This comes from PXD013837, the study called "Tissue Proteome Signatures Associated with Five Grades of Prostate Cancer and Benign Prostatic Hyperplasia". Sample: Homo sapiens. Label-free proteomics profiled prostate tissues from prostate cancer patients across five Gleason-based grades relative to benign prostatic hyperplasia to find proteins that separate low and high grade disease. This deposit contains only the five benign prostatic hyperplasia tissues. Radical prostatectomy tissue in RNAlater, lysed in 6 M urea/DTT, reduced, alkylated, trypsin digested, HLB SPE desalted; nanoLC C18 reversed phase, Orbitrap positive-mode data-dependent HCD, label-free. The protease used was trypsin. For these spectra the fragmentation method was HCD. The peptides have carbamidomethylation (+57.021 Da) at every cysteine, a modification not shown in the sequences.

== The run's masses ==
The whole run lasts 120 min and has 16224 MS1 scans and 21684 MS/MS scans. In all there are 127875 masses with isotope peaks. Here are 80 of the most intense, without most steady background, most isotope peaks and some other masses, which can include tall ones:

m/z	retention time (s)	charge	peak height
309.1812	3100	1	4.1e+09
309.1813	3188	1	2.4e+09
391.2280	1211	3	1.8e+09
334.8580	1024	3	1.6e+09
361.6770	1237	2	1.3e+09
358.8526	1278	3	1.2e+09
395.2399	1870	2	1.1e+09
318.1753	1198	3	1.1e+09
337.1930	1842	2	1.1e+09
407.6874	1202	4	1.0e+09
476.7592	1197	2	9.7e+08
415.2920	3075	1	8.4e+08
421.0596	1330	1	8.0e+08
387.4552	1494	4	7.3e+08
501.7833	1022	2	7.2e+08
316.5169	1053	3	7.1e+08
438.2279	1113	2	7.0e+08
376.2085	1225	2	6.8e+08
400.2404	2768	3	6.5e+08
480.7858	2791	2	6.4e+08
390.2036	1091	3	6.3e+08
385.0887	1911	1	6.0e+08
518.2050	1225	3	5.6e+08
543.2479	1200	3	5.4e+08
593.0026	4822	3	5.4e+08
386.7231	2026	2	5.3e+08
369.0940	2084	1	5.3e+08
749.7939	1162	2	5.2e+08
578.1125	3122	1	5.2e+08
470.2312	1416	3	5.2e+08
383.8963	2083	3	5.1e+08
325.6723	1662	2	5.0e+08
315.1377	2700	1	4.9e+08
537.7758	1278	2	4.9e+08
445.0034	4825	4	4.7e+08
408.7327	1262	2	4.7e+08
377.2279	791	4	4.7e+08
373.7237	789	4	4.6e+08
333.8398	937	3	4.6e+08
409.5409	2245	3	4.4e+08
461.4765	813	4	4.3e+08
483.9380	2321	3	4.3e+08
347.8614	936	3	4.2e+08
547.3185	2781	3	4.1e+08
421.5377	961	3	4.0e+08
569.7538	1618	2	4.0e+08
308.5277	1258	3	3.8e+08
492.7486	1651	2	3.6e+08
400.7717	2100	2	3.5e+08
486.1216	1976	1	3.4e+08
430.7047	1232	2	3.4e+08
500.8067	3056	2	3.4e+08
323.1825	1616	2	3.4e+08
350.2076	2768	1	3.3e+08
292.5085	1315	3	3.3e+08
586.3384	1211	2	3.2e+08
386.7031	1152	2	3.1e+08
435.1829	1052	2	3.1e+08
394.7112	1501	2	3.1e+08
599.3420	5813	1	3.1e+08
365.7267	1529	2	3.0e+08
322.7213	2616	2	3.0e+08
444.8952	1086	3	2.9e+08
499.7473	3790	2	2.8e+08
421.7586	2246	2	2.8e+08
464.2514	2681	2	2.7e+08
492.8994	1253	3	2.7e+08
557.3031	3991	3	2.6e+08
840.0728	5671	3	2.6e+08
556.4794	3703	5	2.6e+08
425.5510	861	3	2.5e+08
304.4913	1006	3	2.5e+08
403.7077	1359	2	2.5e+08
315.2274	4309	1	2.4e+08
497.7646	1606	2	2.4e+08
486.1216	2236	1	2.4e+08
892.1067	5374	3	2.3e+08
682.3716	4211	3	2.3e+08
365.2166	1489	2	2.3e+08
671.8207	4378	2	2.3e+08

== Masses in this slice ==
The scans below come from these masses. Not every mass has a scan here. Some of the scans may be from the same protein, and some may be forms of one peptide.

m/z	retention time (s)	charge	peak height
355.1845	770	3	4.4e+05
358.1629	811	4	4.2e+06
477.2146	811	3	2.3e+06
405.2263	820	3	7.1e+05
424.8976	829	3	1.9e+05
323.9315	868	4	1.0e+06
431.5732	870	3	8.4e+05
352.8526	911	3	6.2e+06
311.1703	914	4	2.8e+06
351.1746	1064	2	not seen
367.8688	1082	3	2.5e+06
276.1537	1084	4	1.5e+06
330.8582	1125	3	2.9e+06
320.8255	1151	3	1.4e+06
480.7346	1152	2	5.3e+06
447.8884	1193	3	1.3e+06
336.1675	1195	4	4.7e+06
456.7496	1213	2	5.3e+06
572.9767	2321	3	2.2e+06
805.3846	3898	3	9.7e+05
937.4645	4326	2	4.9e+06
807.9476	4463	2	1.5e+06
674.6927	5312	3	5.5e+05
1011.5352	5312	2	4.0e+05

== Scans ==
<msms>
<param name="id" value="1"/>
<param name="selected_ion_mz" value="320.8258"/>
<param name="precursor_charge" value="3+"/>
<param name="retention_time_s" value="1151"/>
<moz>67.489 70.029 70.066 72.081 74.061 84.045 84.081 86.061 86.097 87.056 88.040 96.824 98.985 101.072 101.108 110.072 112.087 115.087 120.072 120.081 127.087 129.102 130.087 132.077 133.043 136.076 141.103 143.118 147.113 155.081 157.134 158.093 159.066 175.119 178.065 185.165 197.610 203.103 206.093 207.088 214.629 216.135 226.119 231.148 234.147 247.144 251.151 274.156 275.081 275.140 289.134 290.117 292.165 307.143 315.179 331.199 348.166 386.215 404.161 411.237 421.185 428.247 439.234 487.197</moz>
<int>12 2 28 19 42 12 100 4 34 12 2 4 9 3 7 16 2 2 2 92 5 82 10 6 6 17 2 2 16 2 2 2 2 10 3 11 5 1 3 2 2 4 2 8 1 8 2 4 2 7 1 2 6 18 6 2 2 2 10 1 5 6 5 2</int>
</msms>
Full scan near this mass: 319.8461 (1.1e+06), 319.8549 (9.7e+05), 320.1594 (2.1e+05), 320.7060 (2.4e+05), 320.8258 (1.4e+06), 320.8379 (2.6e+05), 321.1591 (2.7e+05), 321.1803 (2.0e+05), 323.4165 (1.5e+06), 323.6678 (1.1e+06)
Top hit: KYFTNCK
Confidence: 0.95
Protein: Transforming growth factor-beta-induced protein ig-h3 (TGFBI, Q15582)
Labelled peaks:
m/z 84.081: immonium K-17
m/z 120.081: immonium F
m/z 129.102: y1-18
m/z 74.061: y1^2+
m/z 307.143: y2
m/z 136.076: immonium Y
m/z 147.113: y1
m/z 87.056: immonium N
m/z 130.087: y1-17
m/z 404.161: y3-17
m/z 275.140: b2-17
m/z 101.108: a1
m/z 292.165: b2
m/z 133.043: immonium C(cam)
m/z 421.185: y3
m/z 439.234: b3
m/z 274.156: b2-18
m/z 290.117: y2-17
m/z 289.134: y2-18
m/z 411.237: a3

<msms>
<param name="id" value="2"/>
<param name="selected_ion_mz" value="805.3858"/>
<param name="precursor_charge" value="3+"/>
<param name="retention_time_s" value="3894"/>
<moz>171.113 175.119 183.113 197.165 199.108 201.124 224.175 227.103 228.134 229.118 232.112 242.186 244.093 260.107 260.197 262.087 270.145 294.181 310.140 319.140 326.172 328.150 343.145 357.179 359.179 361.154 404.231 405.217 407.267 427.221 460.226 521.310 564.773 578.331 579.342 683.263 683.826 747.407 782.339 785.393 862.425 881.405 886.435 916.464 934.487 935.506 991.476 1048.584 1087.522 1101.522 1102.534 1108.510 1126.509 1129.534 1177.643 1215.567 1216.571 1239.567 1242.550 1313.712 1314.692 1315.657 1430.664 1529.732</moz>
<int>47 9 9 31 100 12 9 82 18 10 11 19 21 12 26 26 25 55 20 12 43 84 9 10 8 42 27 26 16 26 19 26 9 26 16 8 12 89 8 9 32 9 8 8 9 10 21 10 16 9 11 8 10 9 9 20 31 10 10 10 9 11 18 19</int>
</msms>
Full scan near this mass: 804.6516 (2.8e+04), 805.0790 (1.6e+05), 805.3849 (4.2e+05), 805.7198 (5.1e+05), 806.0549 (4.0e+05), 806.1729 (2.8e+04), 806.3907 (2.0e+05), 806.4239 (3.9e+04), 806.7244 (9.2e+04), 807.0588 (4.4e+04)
Top hit: TPEVTCVVVDVSHEDPEVQFK
Confidence: 0.90
Protein: Immunoglobulin heavy constant gamma 3 (IGHG3, P01860)
Labelled peaks:
m/z 199.108: b2
m/z 747.407: y6
m/z 328.150: b3
m/z 227.103: internal PE
m/z 294.181: y2
m/z 171.113: a2
m/z 326.172: internal PEV
m/z 361.154: internal VTC
m/z 862.425: y7
m/z 404.231: y3-18
m/z 262.087: internal TC
m/z 405.217: y3-17
m/z 521.310: y4
m/z 427.221: b4
m/z 991.476: y8
m/z 310.140: b3-18
m/z 1215.567: y10
m/z 460.226: internal VTCV
m/z 228.134: internal VQ
m/z 201.124: internal VT
m/z 260.107: internal CV
m/z 232.112: internal CV-28
m/z 357.179: internal EVQ
m/z 229.118: internal EV
m/z 564.773: y9^2+
m/z 183.113: internal VT-18
m/z 343.145: internal VTC-18
m/z 886.435: b8

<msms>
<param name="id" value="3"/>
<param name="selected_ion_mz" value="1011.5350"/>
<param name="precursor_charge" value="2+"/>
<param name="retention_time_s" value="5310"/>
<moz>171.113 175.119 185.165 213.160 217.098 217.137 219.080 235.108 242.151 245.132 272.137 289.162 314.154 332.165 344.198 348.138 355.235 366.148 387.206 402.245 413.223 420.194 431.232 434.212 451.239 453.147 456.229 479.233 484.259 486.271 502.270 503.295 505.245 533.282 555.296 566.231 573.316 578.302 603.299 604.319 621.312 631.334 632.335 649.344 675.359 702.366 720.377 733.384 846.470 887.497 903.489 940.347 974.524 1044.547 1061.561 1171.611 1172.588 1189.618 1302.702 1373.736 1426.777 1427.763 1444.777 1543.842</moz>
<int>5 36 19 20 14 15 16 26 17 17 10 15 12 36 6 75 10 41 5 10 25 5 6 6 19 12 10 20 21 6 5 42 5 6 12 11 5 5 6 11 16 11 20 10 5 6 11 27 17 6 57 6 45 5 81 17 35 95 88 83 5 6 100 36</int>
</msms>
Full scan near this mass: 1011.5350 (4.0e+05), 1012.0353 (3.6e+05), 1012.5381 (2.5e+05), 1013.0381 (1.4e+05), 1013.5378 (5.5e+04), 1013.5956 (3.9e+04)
Top hit: FSMLVAAIQSAGLTETLNR
Confidence: 0.99
Protein: Transforming growth factor-beta-induced protein ig-h3 (TGFBI, Q15582)
Labelled peaks:
m/z 1444.777: y14
m/z 1189.618: y11
m/z 1302.702: y12
m/z 1373.736: y13
m/z 1061.561: y10
m/z 348.138: b3-18
m/z 903.489: y8
m/z 974.524: y9
m/z 503.295: y4
m/z 366.148: b3
m/z 175.119: y1
m/z 332.165: internal SML
m/z 1543.842: y15
m/z 1172.588: y11-17
m/z 733.384: y6
m/z 235.108: b2
m/z 479.233: b4
m/z 213.160: internal LV
m/z 632.335: y5
m/z 185.165: internal LV-28
m/z 451.239: a4
m/z 846.470: y7
m/z 245.132: internal ML
m/z 242.151: internal IQ
m/z 1171.611: y11-18
m/z 219.080: internal SM
m/z 217.137: internal ML-28
m/z 289.162: y2
m/z 217.098: b2-18
m/z 314.154: internal SML-18
m/z 720.377: b7
m/z 631.334: b6-18
m/z 272.137: y2-17
m/z 649.344: b6
m/z 355.235: internal LVAA
m/z 402.245: y3
m/z 344.198: internal MLV
m/z 486.271: y4-17
m/z 1427.763: y14-17
m/z 431.232: internal SMLV
m/z 702.366: b7-18
m/z 171.113: internal VA
m/z 578.302: b5
m/z 1426.777: y14-18

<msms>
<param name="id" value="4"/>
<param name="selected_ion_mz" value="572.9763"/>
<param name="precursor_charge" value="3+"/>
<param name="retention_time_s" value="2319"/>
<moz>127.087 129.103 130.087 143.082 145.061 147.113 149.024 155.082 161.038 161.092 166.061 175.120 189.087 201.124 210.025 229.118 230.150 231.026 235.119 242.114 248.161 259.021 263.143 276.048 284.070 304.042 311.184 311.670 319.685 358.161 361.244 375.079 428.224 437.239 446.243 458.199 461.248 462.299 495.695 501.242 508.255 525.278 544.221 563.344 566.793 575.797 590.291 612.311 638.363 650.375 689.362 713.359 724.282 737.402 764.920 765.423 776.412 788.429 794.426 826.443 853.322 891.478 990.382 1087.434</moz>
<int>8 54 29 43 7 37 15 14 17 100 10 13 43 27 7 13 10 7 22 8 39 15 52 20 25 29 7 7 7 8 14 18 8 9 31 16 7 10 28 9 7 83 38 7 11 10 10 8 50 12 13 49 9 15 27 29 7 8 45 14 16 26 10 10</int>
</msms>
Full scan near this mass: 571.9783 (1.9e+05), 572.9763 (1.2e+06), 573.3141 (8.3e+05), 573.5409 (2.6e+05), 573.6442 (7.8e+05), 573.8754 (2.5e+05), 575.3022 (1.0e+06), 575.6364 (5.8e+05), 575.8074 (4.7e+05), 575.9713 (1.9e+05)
Top hit: TSPGRVDLPGSSTTLTK
Confidence: 0.99
Protein: Sorbin and SH3 domain-containing protein 2 (SORBS2, O94875)
Labelled peaks:
m/z 161.092: a2
m/z 525.278: b11-18^2+
m/z 129.103: y1-18
m/z 638.363: internal PGRVDL
m/z 713.359: b7
m/z 794.426: y8
m/z 189.087: b2
m/z 248.161: y2
m/z 147.113: y1
m/z 446.243: y9^2+
m/z 765.423: y15^2+ isotope
m/z 130.087: y1-17
m/z 201.124: internal DL-28
m/z 764.920: y15^2+
m/z 891.478: y9
m/z 737.402: y7
m/z 155.082: internal PG
m/z 361.244: y3
m/z 826.443: b8
m/z 229.118: internal DL
m/z 650.375: y6
m/z 230.150: y2-18
m/z 437.239: y9-18^2+
m/z 127.087: internal PG-28
m/z 428.224: internal GRVD
m/z 242.114: internal SPG
m/z 145.061: internal GS
m/z 563.344: y5
m/z 776.412: y8-18
m/z 311.184: internal PGR

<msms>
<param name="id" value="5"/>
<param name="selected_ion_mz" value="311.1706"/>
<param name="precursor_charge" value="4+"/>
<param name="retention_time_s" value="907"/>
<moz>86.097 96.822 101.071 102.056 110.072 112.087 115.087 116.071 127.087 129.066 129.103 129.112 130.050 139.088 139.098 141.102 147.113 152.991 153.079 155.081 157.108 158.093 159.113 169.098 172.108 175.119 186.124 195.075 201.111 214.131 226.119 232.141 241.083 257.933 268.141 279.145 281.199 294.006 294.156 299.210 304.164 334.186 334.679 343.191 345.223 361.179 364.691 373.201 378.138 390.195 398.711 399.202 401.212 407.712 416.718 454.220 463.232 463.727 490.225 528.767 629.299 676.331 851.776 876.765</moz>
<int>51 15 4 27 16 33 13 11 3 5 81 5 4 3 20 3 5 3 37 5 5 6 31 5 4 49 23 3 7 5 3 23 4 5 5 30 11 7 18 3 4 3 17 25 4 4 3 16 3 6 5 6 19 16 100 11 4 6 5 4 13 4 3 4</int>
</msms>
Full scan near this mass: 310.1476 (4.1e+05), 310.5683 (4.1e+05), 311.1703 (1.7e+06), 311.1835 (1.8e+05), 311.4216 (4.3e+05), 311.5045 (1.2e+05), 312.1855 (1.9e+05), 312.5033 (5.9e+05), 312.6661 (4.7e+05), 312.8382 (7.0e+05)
Top hit: GKLEEQRPER
Confidence: 0.99
Protein: Translationally-controlled tumor protein (TPT1, P13693)
Labelled peaks:
m/z 86.097: immonium L/I
m/z 175.119: y1
m/z 112.087: immonium R-17
m/z 279.145: b5^2+
m/z 102.056: immonium E
m/z 343.191: y5^2+
m/z 186.124: b2
m/z 401.212: y3
m/z 334.679: y5-17^2+
m/z 407.712: y6^2+
m/z 281.199: b3-18
m/z 201.111: y3^2+
m/z 399.202: y6-17^2+
m/z 158.093: y1-17
m/z 463.727: y7-17^2+
m/z 129.112: immonium R
m/z 398.711: y6-18^2+
m/z 157.108: y1-18
m/z 169.098: b2-17
m/z 101.071: immonium Q
m/z 463.232: y7-18^2+
m/z 304.164: y2
m/z 528.767: y8^2+
m/z 299.210: b3
m/z 334.186: y5-18^2+
m/z 141.102: b3-18^2+

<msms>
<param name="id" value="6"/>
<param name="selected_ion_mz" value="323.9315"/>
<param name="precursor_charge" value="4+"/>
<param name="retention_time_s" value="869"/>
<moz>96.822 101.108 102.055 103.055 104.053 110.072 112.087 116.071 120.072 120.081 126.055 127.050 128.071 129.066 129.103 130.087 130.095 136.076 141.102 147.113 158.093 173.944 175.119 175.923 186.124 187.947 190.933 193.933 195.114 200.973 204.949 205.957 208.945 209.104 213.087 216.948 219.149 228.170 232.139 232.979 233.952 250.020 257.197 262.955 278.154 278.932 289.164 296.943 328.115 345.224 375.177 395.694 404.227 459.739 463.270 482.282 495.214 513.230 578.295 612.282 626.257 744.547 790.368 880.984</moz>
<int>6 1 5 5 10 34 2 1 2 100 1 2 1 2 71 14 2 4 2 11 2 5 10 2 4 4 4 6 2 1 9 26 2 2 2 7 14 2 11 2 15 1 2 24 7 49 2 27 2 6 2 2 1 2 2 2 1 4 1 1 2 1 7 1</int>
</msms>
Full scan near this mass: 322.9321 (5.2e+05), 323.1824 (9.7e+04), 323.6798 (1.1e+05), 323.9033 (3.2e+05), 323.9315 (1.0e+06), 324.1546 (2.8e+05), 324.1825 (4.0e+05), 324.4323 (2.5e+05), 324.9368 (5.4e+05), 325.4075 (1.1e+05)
Top hit: FVKKPDDGKMK
Confidence: 0.99
Protein: Lactoylglutathione lyase (GLO1, Q04760)
Labelled peaks:
m/z 120.081: immonium F
m/z 129.103: y1-18
m/z 130.087: y1-17
m/z 219.149: a2
m/z 147.113: y1
m/z 232.139: y4^2+
m/z 104.053: immonium M
m/z 278.154: y2
m/z 790.368: y7
m/z 513.230: internal PDDGK
m/z 328.115: internal PDD
m/z 395.694: y7^2+
m/z 195.114: y3-17^2+
m/z 459.739: y8^2+
m/z 463.270: y4
m/z 101.108: immonium K
m/z 578.295: y5

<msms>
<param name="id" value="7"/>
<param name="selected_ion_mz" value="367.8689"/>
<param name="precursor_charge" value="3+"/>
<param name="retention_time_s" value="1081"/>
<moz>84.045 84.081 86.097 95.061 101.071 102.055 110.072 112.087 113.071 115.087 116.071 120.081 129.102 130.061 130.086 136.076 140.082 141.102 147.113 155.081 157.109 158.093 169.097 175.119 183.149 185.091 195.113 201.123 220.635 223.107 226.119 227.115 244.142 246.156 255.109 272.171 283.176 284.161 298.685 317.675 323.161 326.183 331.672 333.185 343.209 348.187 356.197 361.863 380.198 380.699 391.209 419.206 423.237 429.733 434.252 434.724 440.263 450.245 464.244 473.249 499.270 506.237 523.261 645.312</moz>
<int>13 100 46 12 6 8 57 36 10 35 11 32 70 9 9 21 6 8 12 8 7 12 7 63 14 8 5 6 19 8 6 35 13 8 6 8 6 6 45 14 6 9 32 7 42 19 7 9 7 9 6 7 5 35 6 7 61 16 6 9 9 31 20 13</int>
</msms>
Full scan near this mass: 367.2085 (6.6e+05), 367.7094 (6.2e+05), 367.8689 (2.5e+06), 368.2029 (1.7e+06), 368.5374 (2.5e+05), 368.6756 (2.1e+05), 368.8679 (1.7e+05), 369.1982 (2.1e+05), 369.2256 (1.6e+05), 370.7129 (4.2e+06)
Top hit: SRFDRPPAR
Confidence: 0.99
Protein: Serine/arginine-rich splicing factor 7 (SRSF7, Q16629)
Labelled peaks:
m/z 175.119: y1
m/z 440.263: y4
m/z 298.685: y5^2+
m/z 343.209: y3
m/z 112.087: immonium R-17
m/z 227.115: b2-17
m/z 429.733: y7^2+
m/z 120.081: immonium F
m/z 331.672: b5^2+
m/z 506.237: b4
m/z 220.635: y4^2+
m/z 244.142: b2
m/z 645.312: b5-17
m/z 158.093: y1-17
m/z 326.183: y3-17
m/z 499.270: y8-17^2+
m/z 361.863: precursor-18^3+
m/z 246.156: y2
m/z 141.102: internal PA-28
m/z 157.109: y1-18
m/z 169.097: internal PA
m/z 419.206: internal RFD
m/z 380.198: b6^2+
m/z 356.197: y6^2+
m/z 391.209: b3
m/z 464.244: b8^2+
m/z 323.161: b5-17^2+
m/z 195.113: internal PP
m/z 423.237: y4-17

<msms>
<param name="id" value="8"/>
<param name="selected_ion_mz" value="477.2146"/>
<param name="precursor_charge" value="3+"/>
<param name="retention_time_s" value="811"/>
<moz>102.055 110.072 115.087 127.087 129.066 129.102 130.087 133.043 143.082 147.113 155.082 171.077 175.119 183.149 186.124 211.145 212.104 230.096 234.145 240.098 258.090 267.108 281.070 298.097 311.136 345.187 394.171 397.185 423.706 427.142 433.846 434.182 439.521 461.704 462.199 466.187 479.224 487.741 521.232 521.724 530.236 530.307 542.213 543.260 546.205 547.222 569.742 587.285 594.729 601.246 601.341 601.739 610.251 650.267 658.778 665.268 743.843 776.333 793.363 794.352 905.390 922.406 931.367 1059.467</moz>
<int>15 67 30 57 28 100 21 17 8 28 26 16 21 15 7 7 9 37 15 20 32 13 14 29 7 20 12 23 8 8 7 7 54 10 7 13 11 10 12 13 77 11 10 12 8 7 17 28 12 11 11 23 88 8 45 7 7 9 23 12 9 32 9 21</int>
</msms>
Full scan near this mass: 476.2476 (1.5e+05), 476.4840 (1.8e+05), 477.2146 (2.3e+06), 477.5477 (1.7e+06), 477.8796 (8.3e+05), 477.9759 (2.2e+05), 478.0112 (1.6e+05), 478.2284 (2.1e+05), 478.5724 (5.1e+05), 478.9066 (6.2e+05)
Top hit: LPCHENRECSK
Confidence: 0.99
Protein: Isoform C of Fibulin-1 (FBLN1, P23142-4)
Labelled peaks:
m/z 129.102: y1-18
m/z 610.251: y9^2+
m/z 530.236: y8^2+
m/z 110.072: immonium H
m/z 439.521: y10^3+
m/z 658.778: y10^2+
m/z 230.096: internal PC-28
m/z 258.090: internal PC
m/z 922.406: y7
m/z 298.097: internal CH
m/z 147.113: y1
m/z 397.185: y6^2+
m/z 793.363: y6
m/z 601.739: y9-17^2+
m/z 1059.467: y8
m/z 130.087: y1-17
m/z 133.043: immonium C(cam)
m/z 234.145: y2
m/z 102.055: immonium E
m/z 183.149: a2
m/z 521.724: y8-17^2+
m/z 267.108: internal HE
m/z 394.171: y3
m/z 521.232: y8-18^2+
m/z 601.246: y9-18^2+
m/z 461.704: y7^2+
m/z 776.333: y6-17
m/z 650.267: y10-17^2+
m/z 427.142: internal CHE
m/z 211.145: b2

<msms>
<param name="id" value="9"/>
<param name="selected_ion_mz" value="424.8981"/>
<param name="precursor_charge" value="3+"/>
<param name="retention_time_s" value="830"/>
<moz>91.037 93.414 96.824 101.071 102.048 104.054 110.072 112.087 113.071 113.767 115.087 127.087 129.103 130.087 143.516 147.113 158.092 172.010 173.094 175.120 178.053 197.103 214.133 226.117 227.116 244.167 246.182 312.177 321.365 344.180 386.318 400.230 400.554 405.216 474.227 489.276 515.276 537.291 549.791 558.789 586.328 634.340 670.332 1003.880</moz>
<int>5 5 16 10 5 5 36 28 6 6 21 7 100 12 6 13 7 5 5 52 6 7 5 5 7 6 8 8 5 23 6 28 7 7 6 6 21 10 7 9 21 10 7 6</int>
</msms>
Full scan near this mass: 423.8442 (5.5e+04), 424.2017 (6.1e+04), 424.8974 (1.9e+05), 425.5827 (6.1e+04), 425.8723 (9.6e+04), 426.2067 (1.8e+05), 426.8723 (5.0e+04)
Top hit: SRTEGRPTVNR
Confidence: 0.99
Protein: Angiomotin-like protein 1 (AMOTL1, Q8IY63)
Labelled peaks:
m/z 175.120: y1
m/z 400.230: y7^2+
m/z 112.087: immonium R-17
m/z 344.180: b6^2+
m/z 515.276: y9^2+
m/z 586.328: y5
m/z 227.116: b2-17
m/z 549.791: b10^2+
m/z 670.332: b6-17
m/z 158.092: y1-17
m/z 474.227: b4
m/z 489.276: y4

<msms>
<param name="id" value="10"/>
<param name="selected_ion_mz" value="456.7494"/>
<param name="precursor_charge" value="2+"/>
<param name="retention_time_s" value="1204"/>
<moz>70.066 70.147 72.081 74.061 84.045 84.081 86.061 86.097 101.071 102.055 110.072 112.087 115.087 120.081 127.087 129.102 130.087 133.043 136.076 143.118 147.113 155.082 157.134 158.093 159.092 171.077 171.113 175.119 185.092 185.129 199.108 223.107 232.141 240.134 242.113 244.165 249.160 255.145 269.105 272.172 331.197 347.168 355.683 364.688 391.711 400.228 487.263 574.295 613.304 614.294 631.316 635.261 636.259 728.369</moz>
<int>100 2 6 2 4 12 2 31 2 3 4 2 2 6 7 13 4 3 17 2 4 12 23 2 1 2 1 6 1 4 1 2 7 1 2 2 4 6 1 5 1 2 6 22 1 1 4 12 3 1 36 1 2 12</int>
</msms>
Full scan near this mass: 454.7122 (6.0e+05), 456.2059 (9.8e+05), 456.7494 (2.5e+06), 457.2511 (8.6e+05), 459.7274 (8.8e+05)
Top hit: ALPGSSQPR
Confidence: 0.99
Protein: LIM domain-binding protein 3 (LDB3, O75112)
Labelled peaks:
m/z 70.066: immonium P
m/z 631.316: y6
m/z 86.097: immonium L/I
m/z 157.134: a2
m/z 364.688: y7^2+
m/z 155.082: internal PG
m/z 728.369: y7
m/z 574.295: y5
m/z 127.087: internal PG-28
m/z 255.145: y2-17
m/z 355.683: y7-18^2+
m/z 175.119: y1
m/z 272.172: y2
m/z 185.129: b2
m/z 487.263: y4
m/z 84.045: immonium Q-17
m/z 613.304: y6-18
m/z 242.113: internal PGS
m/z 101.071: immonium Q
m/z 112.087: immonium R-17
m/z 158.093: y1-17
m/z 400.228: y3
m/z 614.294: y6-17

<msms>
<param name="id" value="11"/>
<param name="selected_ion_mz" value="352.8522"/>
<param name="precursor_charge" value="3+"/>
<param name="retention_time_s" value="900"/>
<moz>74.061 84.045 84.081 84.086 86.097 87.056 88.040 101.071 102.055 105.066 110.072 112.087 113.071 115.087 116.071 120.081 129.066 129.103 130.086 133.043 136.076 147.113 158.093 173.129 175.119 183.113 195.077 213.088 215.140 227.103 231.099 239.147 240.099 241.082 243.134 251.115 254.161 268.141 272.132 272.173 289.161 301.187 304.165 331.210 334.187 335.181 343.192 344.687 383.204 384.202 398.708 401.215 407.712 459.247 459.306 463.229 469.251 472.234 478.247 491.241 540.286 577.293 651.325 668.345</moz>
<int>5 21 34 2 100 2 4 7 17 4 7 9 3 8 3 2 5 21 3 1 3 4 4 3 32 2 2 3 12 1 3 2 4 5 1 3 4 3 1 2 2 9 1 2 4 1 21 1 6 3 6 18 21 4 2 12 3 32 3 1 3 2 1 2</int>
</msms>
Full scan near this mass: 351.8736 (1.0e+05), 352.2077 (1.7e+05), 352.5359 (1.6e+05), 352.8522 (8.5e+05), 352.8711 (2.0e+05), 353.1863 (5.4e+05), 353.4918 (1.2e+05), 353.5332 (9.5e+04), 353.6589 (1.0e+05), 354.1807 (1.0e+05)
Relative to scan 5, the neutral mass is about 185.12 Da lighter. Shared peaks include scan 5's y1, y2, y3, y5^2+ and y6^2+.
Top hit: LEEQRPER
Confidence: 0.99
Protein: Translationally-controlled tumor protein (TPT1, P13693) (or a close relative)
Labelled peaks:
m/z 86.097: immonium L/I
m/z 175.119: y1
m/z 472.234: y7^2+
m/z 84.045: immonium E-18
m/z 343.192: y5^2+
m/z 407.712: y6^2+
m/z 401.215: y3
m/z 102.055: immonium E
m/z 215.140: a2
m/z 463.229: y7-18^2+
m/z 112.087: immonium R-17
m/z 101.071: immonium Q
m/z 383.204: y3-18
m/z 398.708: y6-18^2+
m/z 254.161: internal RP
m/z 158.093: y1-17
m/z 334.187: y5-18^2+
m/z 540.286: y4-17
m/z 668.345: y5-17
m/z 227.103: internal PE
m/z 243.134: b2
m/z 304.165: y2

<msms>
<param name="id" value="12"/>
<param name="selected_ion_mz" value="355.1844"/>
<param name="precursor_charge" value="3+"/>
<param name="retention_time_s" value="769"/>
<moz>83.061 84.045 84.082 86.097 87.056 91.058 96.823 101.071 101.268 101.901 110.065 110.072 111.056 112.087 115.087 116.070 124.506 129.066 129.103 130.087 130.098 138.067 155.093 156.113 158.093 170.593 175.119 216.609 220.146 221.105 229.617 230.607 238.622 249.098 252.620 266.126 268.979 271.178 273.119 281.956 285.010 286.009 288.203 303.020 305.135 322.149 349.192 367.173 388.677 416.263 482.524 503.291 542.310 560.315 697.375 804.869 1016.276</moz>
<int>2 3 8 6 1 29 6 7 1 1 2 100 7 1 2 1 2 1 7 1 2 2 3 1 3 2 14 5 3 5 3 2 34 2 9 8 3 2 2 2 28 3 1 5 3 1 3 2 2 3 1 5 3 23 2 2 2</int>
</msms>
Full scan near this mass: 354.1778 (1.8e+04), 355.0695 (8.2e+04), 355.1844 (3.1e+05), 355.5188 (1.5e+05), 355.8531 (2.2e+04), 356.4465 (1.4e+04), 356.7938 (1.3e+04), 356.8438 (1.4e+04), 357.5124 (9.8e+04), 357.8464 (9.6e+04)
Top hit: HQTHGSQLR
Confidence: 0.99
Protein: Basement membrane-specific heparan sulfate proteoglycan core protein (HSPG2, P98160)
Labelled peaks:
m/z 110.072: immonium H
m/z 560.315: y5
m/z 175.119: y1
m/z 252.620: b4^2+
m/z 266.126: b2
m/z 101.071: immonium Q
m/z 86.097: immonium L/I
m/z 503.291: y4
m/z 158.093: y1-17
m/z 349.192: y6^2+
m/z 84.045: immonium Q-17
m/z 542.310: y5-18
m/z 416.263: y3
m/z 271.178: y2-17
m/z 388.677: b7^2+
m/z 249.098: b2-17
m/z 273.119: internal GSQ
m/z 697.375: y6
m/z 367.173: b3
m/z 288.203: y2
m/z 112.087: immonium R-17

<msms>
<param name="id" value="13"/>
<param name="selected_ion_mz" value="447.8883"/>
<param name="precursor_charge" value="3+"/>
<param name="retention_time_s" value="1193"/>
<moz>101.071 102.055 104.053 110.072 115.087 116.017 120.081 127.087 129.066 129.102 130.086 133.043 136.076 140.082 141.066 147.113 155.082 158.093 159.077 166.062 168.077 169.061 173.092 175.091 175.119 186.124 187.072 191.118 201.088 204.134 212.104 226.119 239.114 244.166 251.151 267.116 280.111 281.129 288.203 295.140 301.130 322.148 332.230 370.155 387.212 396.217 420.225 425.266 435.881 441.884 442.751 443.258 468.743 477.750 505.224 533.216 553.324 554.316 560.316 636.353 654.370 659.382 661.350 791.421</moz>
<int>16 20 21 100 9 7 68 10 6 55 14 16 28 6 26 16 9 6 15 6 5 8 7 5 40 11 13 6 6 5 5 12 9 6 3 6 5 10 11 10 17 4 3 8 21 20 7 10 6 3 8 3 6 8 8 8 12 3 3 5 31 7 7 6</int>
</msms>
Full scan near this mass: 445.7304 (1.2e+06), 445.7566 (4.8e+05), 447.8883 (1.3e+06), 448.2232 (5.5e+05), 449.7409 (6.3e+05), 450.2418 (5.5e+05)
Top hit: QGAMYHTQHLR
Confidence: 0.99
Protein: Tensin-1 (TNS1, Q9HBL0)
Labelled peaks:
m/z 110.072: immonium H
m/z 175.119: y1
m/z 654.370: y5
m/z 136.076: immonium Y
m/z 387.212: y6-18^2+
m/z 104.053: immonium M
m/z 396.217: y6^2+
m/z 301.130: internal YH
m/z 101.071: a1
m/z 553.324: y4
m/z 288.203: y2
m/z 425.266: y3
m/z 239.114: b3-18
m/z 169.061: b2-17
m/z 370.155: b4-18
m/z 533.216: b5-18
m/z 477.750: y7^2+
m/z 791.421: y6
m/z 129.066: internal GA
m/z 468.743: y7-18^2+
m/z 158.093: a2
m/z 168.077: b2-18
m/z 636.353: y5-18
m/z 441.884: precursor-18^3+
m/z 251.151: internal HL

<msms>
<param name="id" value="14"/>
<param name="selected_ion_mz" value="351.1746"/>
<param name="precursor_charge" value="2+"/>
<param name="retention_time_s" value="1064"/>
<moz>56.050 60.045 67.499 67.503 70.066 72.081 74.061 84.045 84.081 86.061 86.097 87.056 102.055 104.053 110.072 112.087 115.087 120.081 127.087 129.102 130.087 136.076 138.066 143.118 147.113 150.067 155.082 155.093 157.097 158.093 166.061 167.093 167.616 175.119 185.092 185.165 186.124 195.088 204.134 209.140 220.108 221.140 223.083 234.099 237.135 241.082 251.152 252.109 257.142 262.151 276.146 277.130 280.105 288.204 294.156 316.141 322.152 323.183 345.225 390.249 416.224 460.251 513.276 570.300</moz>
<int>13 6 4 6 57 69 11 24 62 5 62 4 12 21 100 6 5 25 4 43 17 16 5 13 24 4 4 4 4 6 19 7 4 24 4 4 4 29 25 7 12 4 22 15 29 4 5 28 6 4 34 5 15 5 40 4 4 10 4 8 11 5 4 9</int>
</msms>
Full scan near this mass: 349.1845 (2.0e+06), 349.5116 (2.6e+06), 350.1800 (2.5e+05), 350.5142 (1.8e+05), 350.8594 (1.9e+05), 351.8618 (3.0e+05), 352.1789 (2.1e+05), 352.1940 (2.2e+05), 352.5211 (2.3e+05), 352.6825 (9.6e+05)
Top hit: MGPGPSR
Confidence: 0.90
Protein: Integrin alpha-3 (ITGA3, P26006)
Labelled peaks:
m/z 70.066: immonium P
m/z 175.119: y1
m/z 104.053: immonium M
m/z 416.224: y4
m/z 570.300: y6
m/z 60.045: immonium S
m/z 257.142: y5^2+
m/z 112.087: immonium R-17
m/z 158.093: y1-17
m/z 262.151: y2
m/z 513.276: y5

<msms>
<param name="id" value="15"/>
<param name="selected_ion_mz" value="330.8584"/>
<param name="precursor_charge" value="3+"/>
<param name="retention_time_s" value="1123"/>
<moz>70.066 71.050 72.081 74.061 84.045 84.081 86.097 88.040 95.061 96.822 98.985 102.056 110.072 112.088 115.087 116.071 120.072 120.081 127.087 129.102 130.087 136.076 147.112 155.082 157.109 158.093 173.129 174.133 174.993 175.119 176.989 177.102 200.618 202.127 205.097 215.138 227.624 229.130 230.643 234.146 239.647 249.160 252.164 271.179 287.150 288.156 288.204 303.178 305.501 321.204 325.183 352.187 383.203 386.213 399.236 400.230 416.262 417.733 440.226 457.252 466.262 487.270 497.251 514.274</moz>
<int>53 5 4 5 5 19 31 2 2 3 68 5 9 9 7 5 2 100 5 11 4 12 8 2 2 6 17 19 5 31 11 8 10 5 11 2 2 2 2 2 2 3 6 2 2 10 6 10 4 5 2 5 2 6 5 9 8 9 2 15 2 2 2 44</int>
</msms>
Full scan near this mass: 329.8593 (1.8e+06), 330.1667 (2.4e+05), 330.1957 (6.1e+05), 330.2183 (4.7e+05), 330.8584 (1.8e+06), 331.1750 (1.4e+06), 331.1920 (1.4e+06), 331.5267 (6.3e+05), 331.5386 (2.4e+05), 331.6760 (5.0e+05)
Top hit: RFRDQIR
Confidence: 0.95
Protein: Basement membrane-specific heparan sulfate proteoglycan core protein (HSPG2, P98160)
Labelled peaks:
m/z 120.081: immonium F
m/z 86.097: immonium L/I
m/z 175.119: y1
m/z 288.156: b4^2+
m/z 417.733: y6^2+
m/z 112.088: immonium R-17
m/z 416.262: y3
m/z 158.093: y1-17
m/z 288.204: y2
m/z 84.045: immonium Q-17
m/z 399.236: y3-17
m/z 352.187: b5^2+
m/z 88.040: immonium D
m/z 230.643: b3^2+
m/z 271.179: y2-17
m/z 287.150: b2-17
m/z 325.183: precursor-17^3+
m/z 157.109: y1-18

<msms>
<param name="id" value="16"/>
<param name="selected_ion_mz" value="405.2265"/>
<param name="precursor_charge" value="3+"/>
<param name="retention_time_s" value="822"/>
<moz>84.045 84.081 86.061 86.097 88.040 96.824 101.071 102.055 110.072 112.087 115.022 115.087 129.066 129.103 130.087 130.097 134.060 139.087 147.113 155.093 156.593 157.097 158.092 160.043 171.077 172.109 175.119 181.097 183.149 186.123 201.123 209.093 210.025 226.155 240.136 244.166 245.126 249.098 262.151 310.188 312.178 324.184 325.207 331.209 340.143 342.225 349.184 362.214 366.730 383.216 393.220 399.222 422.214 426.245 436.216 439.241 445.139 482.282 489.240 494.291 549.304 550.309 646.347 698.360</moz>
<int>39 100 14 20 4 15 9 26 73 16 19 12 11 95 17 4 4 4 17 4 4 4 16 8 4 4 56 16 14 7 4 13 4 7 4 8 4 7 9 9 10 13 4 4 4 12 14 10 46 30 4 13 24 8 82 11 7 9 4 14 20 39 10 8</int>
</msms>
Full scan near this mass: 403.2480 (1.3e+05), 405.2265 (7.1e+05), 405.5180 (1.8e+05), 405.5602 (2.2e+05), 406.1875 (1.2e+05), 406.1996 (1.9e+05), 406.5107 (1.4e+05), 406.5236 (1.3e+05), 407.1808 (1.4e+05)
Top hit: EPGRKPLSSSR
Confidence: 0.99
Protein: Isoform 3 of Sorbin and SH3 domain-containing protein 2 (SORBS2, O94875-3) (or a close relative)
Labelled peaks:
m/z 84.081: immonium K-17
m/z 436.216: y4
m/z 175.119: y1
m/z 84.045: immonium E-18
m/z 550.309: b5-18
m/z 102.055: a1
m/z 422.214: b4-18
m/z 549.304: y5
m/z 86.097: immonium L/I
m/z 112.087: immonium R-17
m/z 158.092: y1-17
m/z 494.291: y9^2+
m/z 349.184: y3
m/z 399.222: precursor-18^3+
m/z 324.184: b6-18^2+
m/z 209.093: b2-18
m/z 342.225: internal GRK
m/z 646.347: y6
m/z 362.214: y10^3+
m/z 262.151: y2
m/z 245.126: y2-17

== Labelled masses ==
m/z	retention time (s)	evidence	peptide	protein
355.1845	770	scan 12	HQTHGSQLR	HSPG2
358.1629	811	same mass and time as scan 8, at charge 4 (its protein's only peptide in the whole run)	LPCHENRECSK	FBLN1 (rests on one peptide)
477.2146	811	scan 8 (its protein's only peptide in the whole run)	LPCHENRECSK	FBLN1 (rests on one peptide)
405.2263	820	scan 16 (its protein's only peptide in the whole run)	EPGRKPLSSSR	SORBS2 (or a close relative) (rests on one peptide)
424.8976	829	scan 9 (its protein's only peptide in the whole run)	SRTEGRPTVNR	AMOTL1 (rests on one peptide)
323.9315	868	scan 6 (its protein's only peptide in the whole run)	FVKKPDDGKMK	GLO1 (rests on one peptide)
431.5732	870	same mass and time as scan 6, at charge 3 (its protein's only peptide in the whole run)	FVKKPDDGKMK	GLO1 (rests on one peptide)
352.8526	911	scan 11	LEEQRPER	TPT1 (or a close relative)
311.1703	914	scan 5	GKLEEQRPER	TPT1
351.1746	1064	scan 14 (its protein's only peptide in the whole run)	MGPGPSR	ITGA3 (rests on one peptide)
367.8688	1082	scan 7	SRFDRPPAR	SRSF7
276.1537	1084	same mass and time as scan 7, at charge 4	SRFDRPPAR	SRSF7
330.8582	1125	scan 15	RFRDQIR	HSPG2
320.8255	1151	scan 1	KYFTNCK	TGFBI
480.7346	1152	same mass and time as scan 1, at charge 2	KYFTNCK	TGFBI
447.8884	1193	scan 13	QGAMYHTQHLR	TNS1
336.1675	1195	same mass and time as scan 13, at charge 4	QGAMYHTQHLR	TNS1
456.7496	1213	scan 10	ALPGSSQPR	LDB3
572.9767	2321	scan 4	TSPGRVDLPGSSTTLTK	SORBS2
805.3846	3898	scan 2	TPEVTCVVVDVSHEDPEVQFK	IGHG3
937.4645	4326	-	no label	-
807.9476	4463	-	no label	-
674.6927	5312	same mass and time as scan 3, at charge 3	FSMLVAAIQSAGLTETLNR	TGFBI
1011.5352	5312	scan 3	FSMLVAAIQSAGLTETLNR	TGFBI

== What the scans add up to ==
- Scans 1 and 3: 2 peptides of Transforming growth factor-beta-induced protein ig-h3 (TGFBI, Q15582). These scans cover residues 60-66 and 515-533 of its 683 residues.
- Scans 5 and 11: 2 peptides of Translationally-controlled tumor protein (TPT1, P13693). These scans cover residues 101-110 of its 172 residues. 1 of the peptides could also come from a close relative.
- Scans 12 and 15: 2 peptides of Basement membrane-specific heparan sulfate proteoglycan core protein (HSPG2, P98160). These scans cover residues 535-541 and 2969-2977 of its 4391 residues.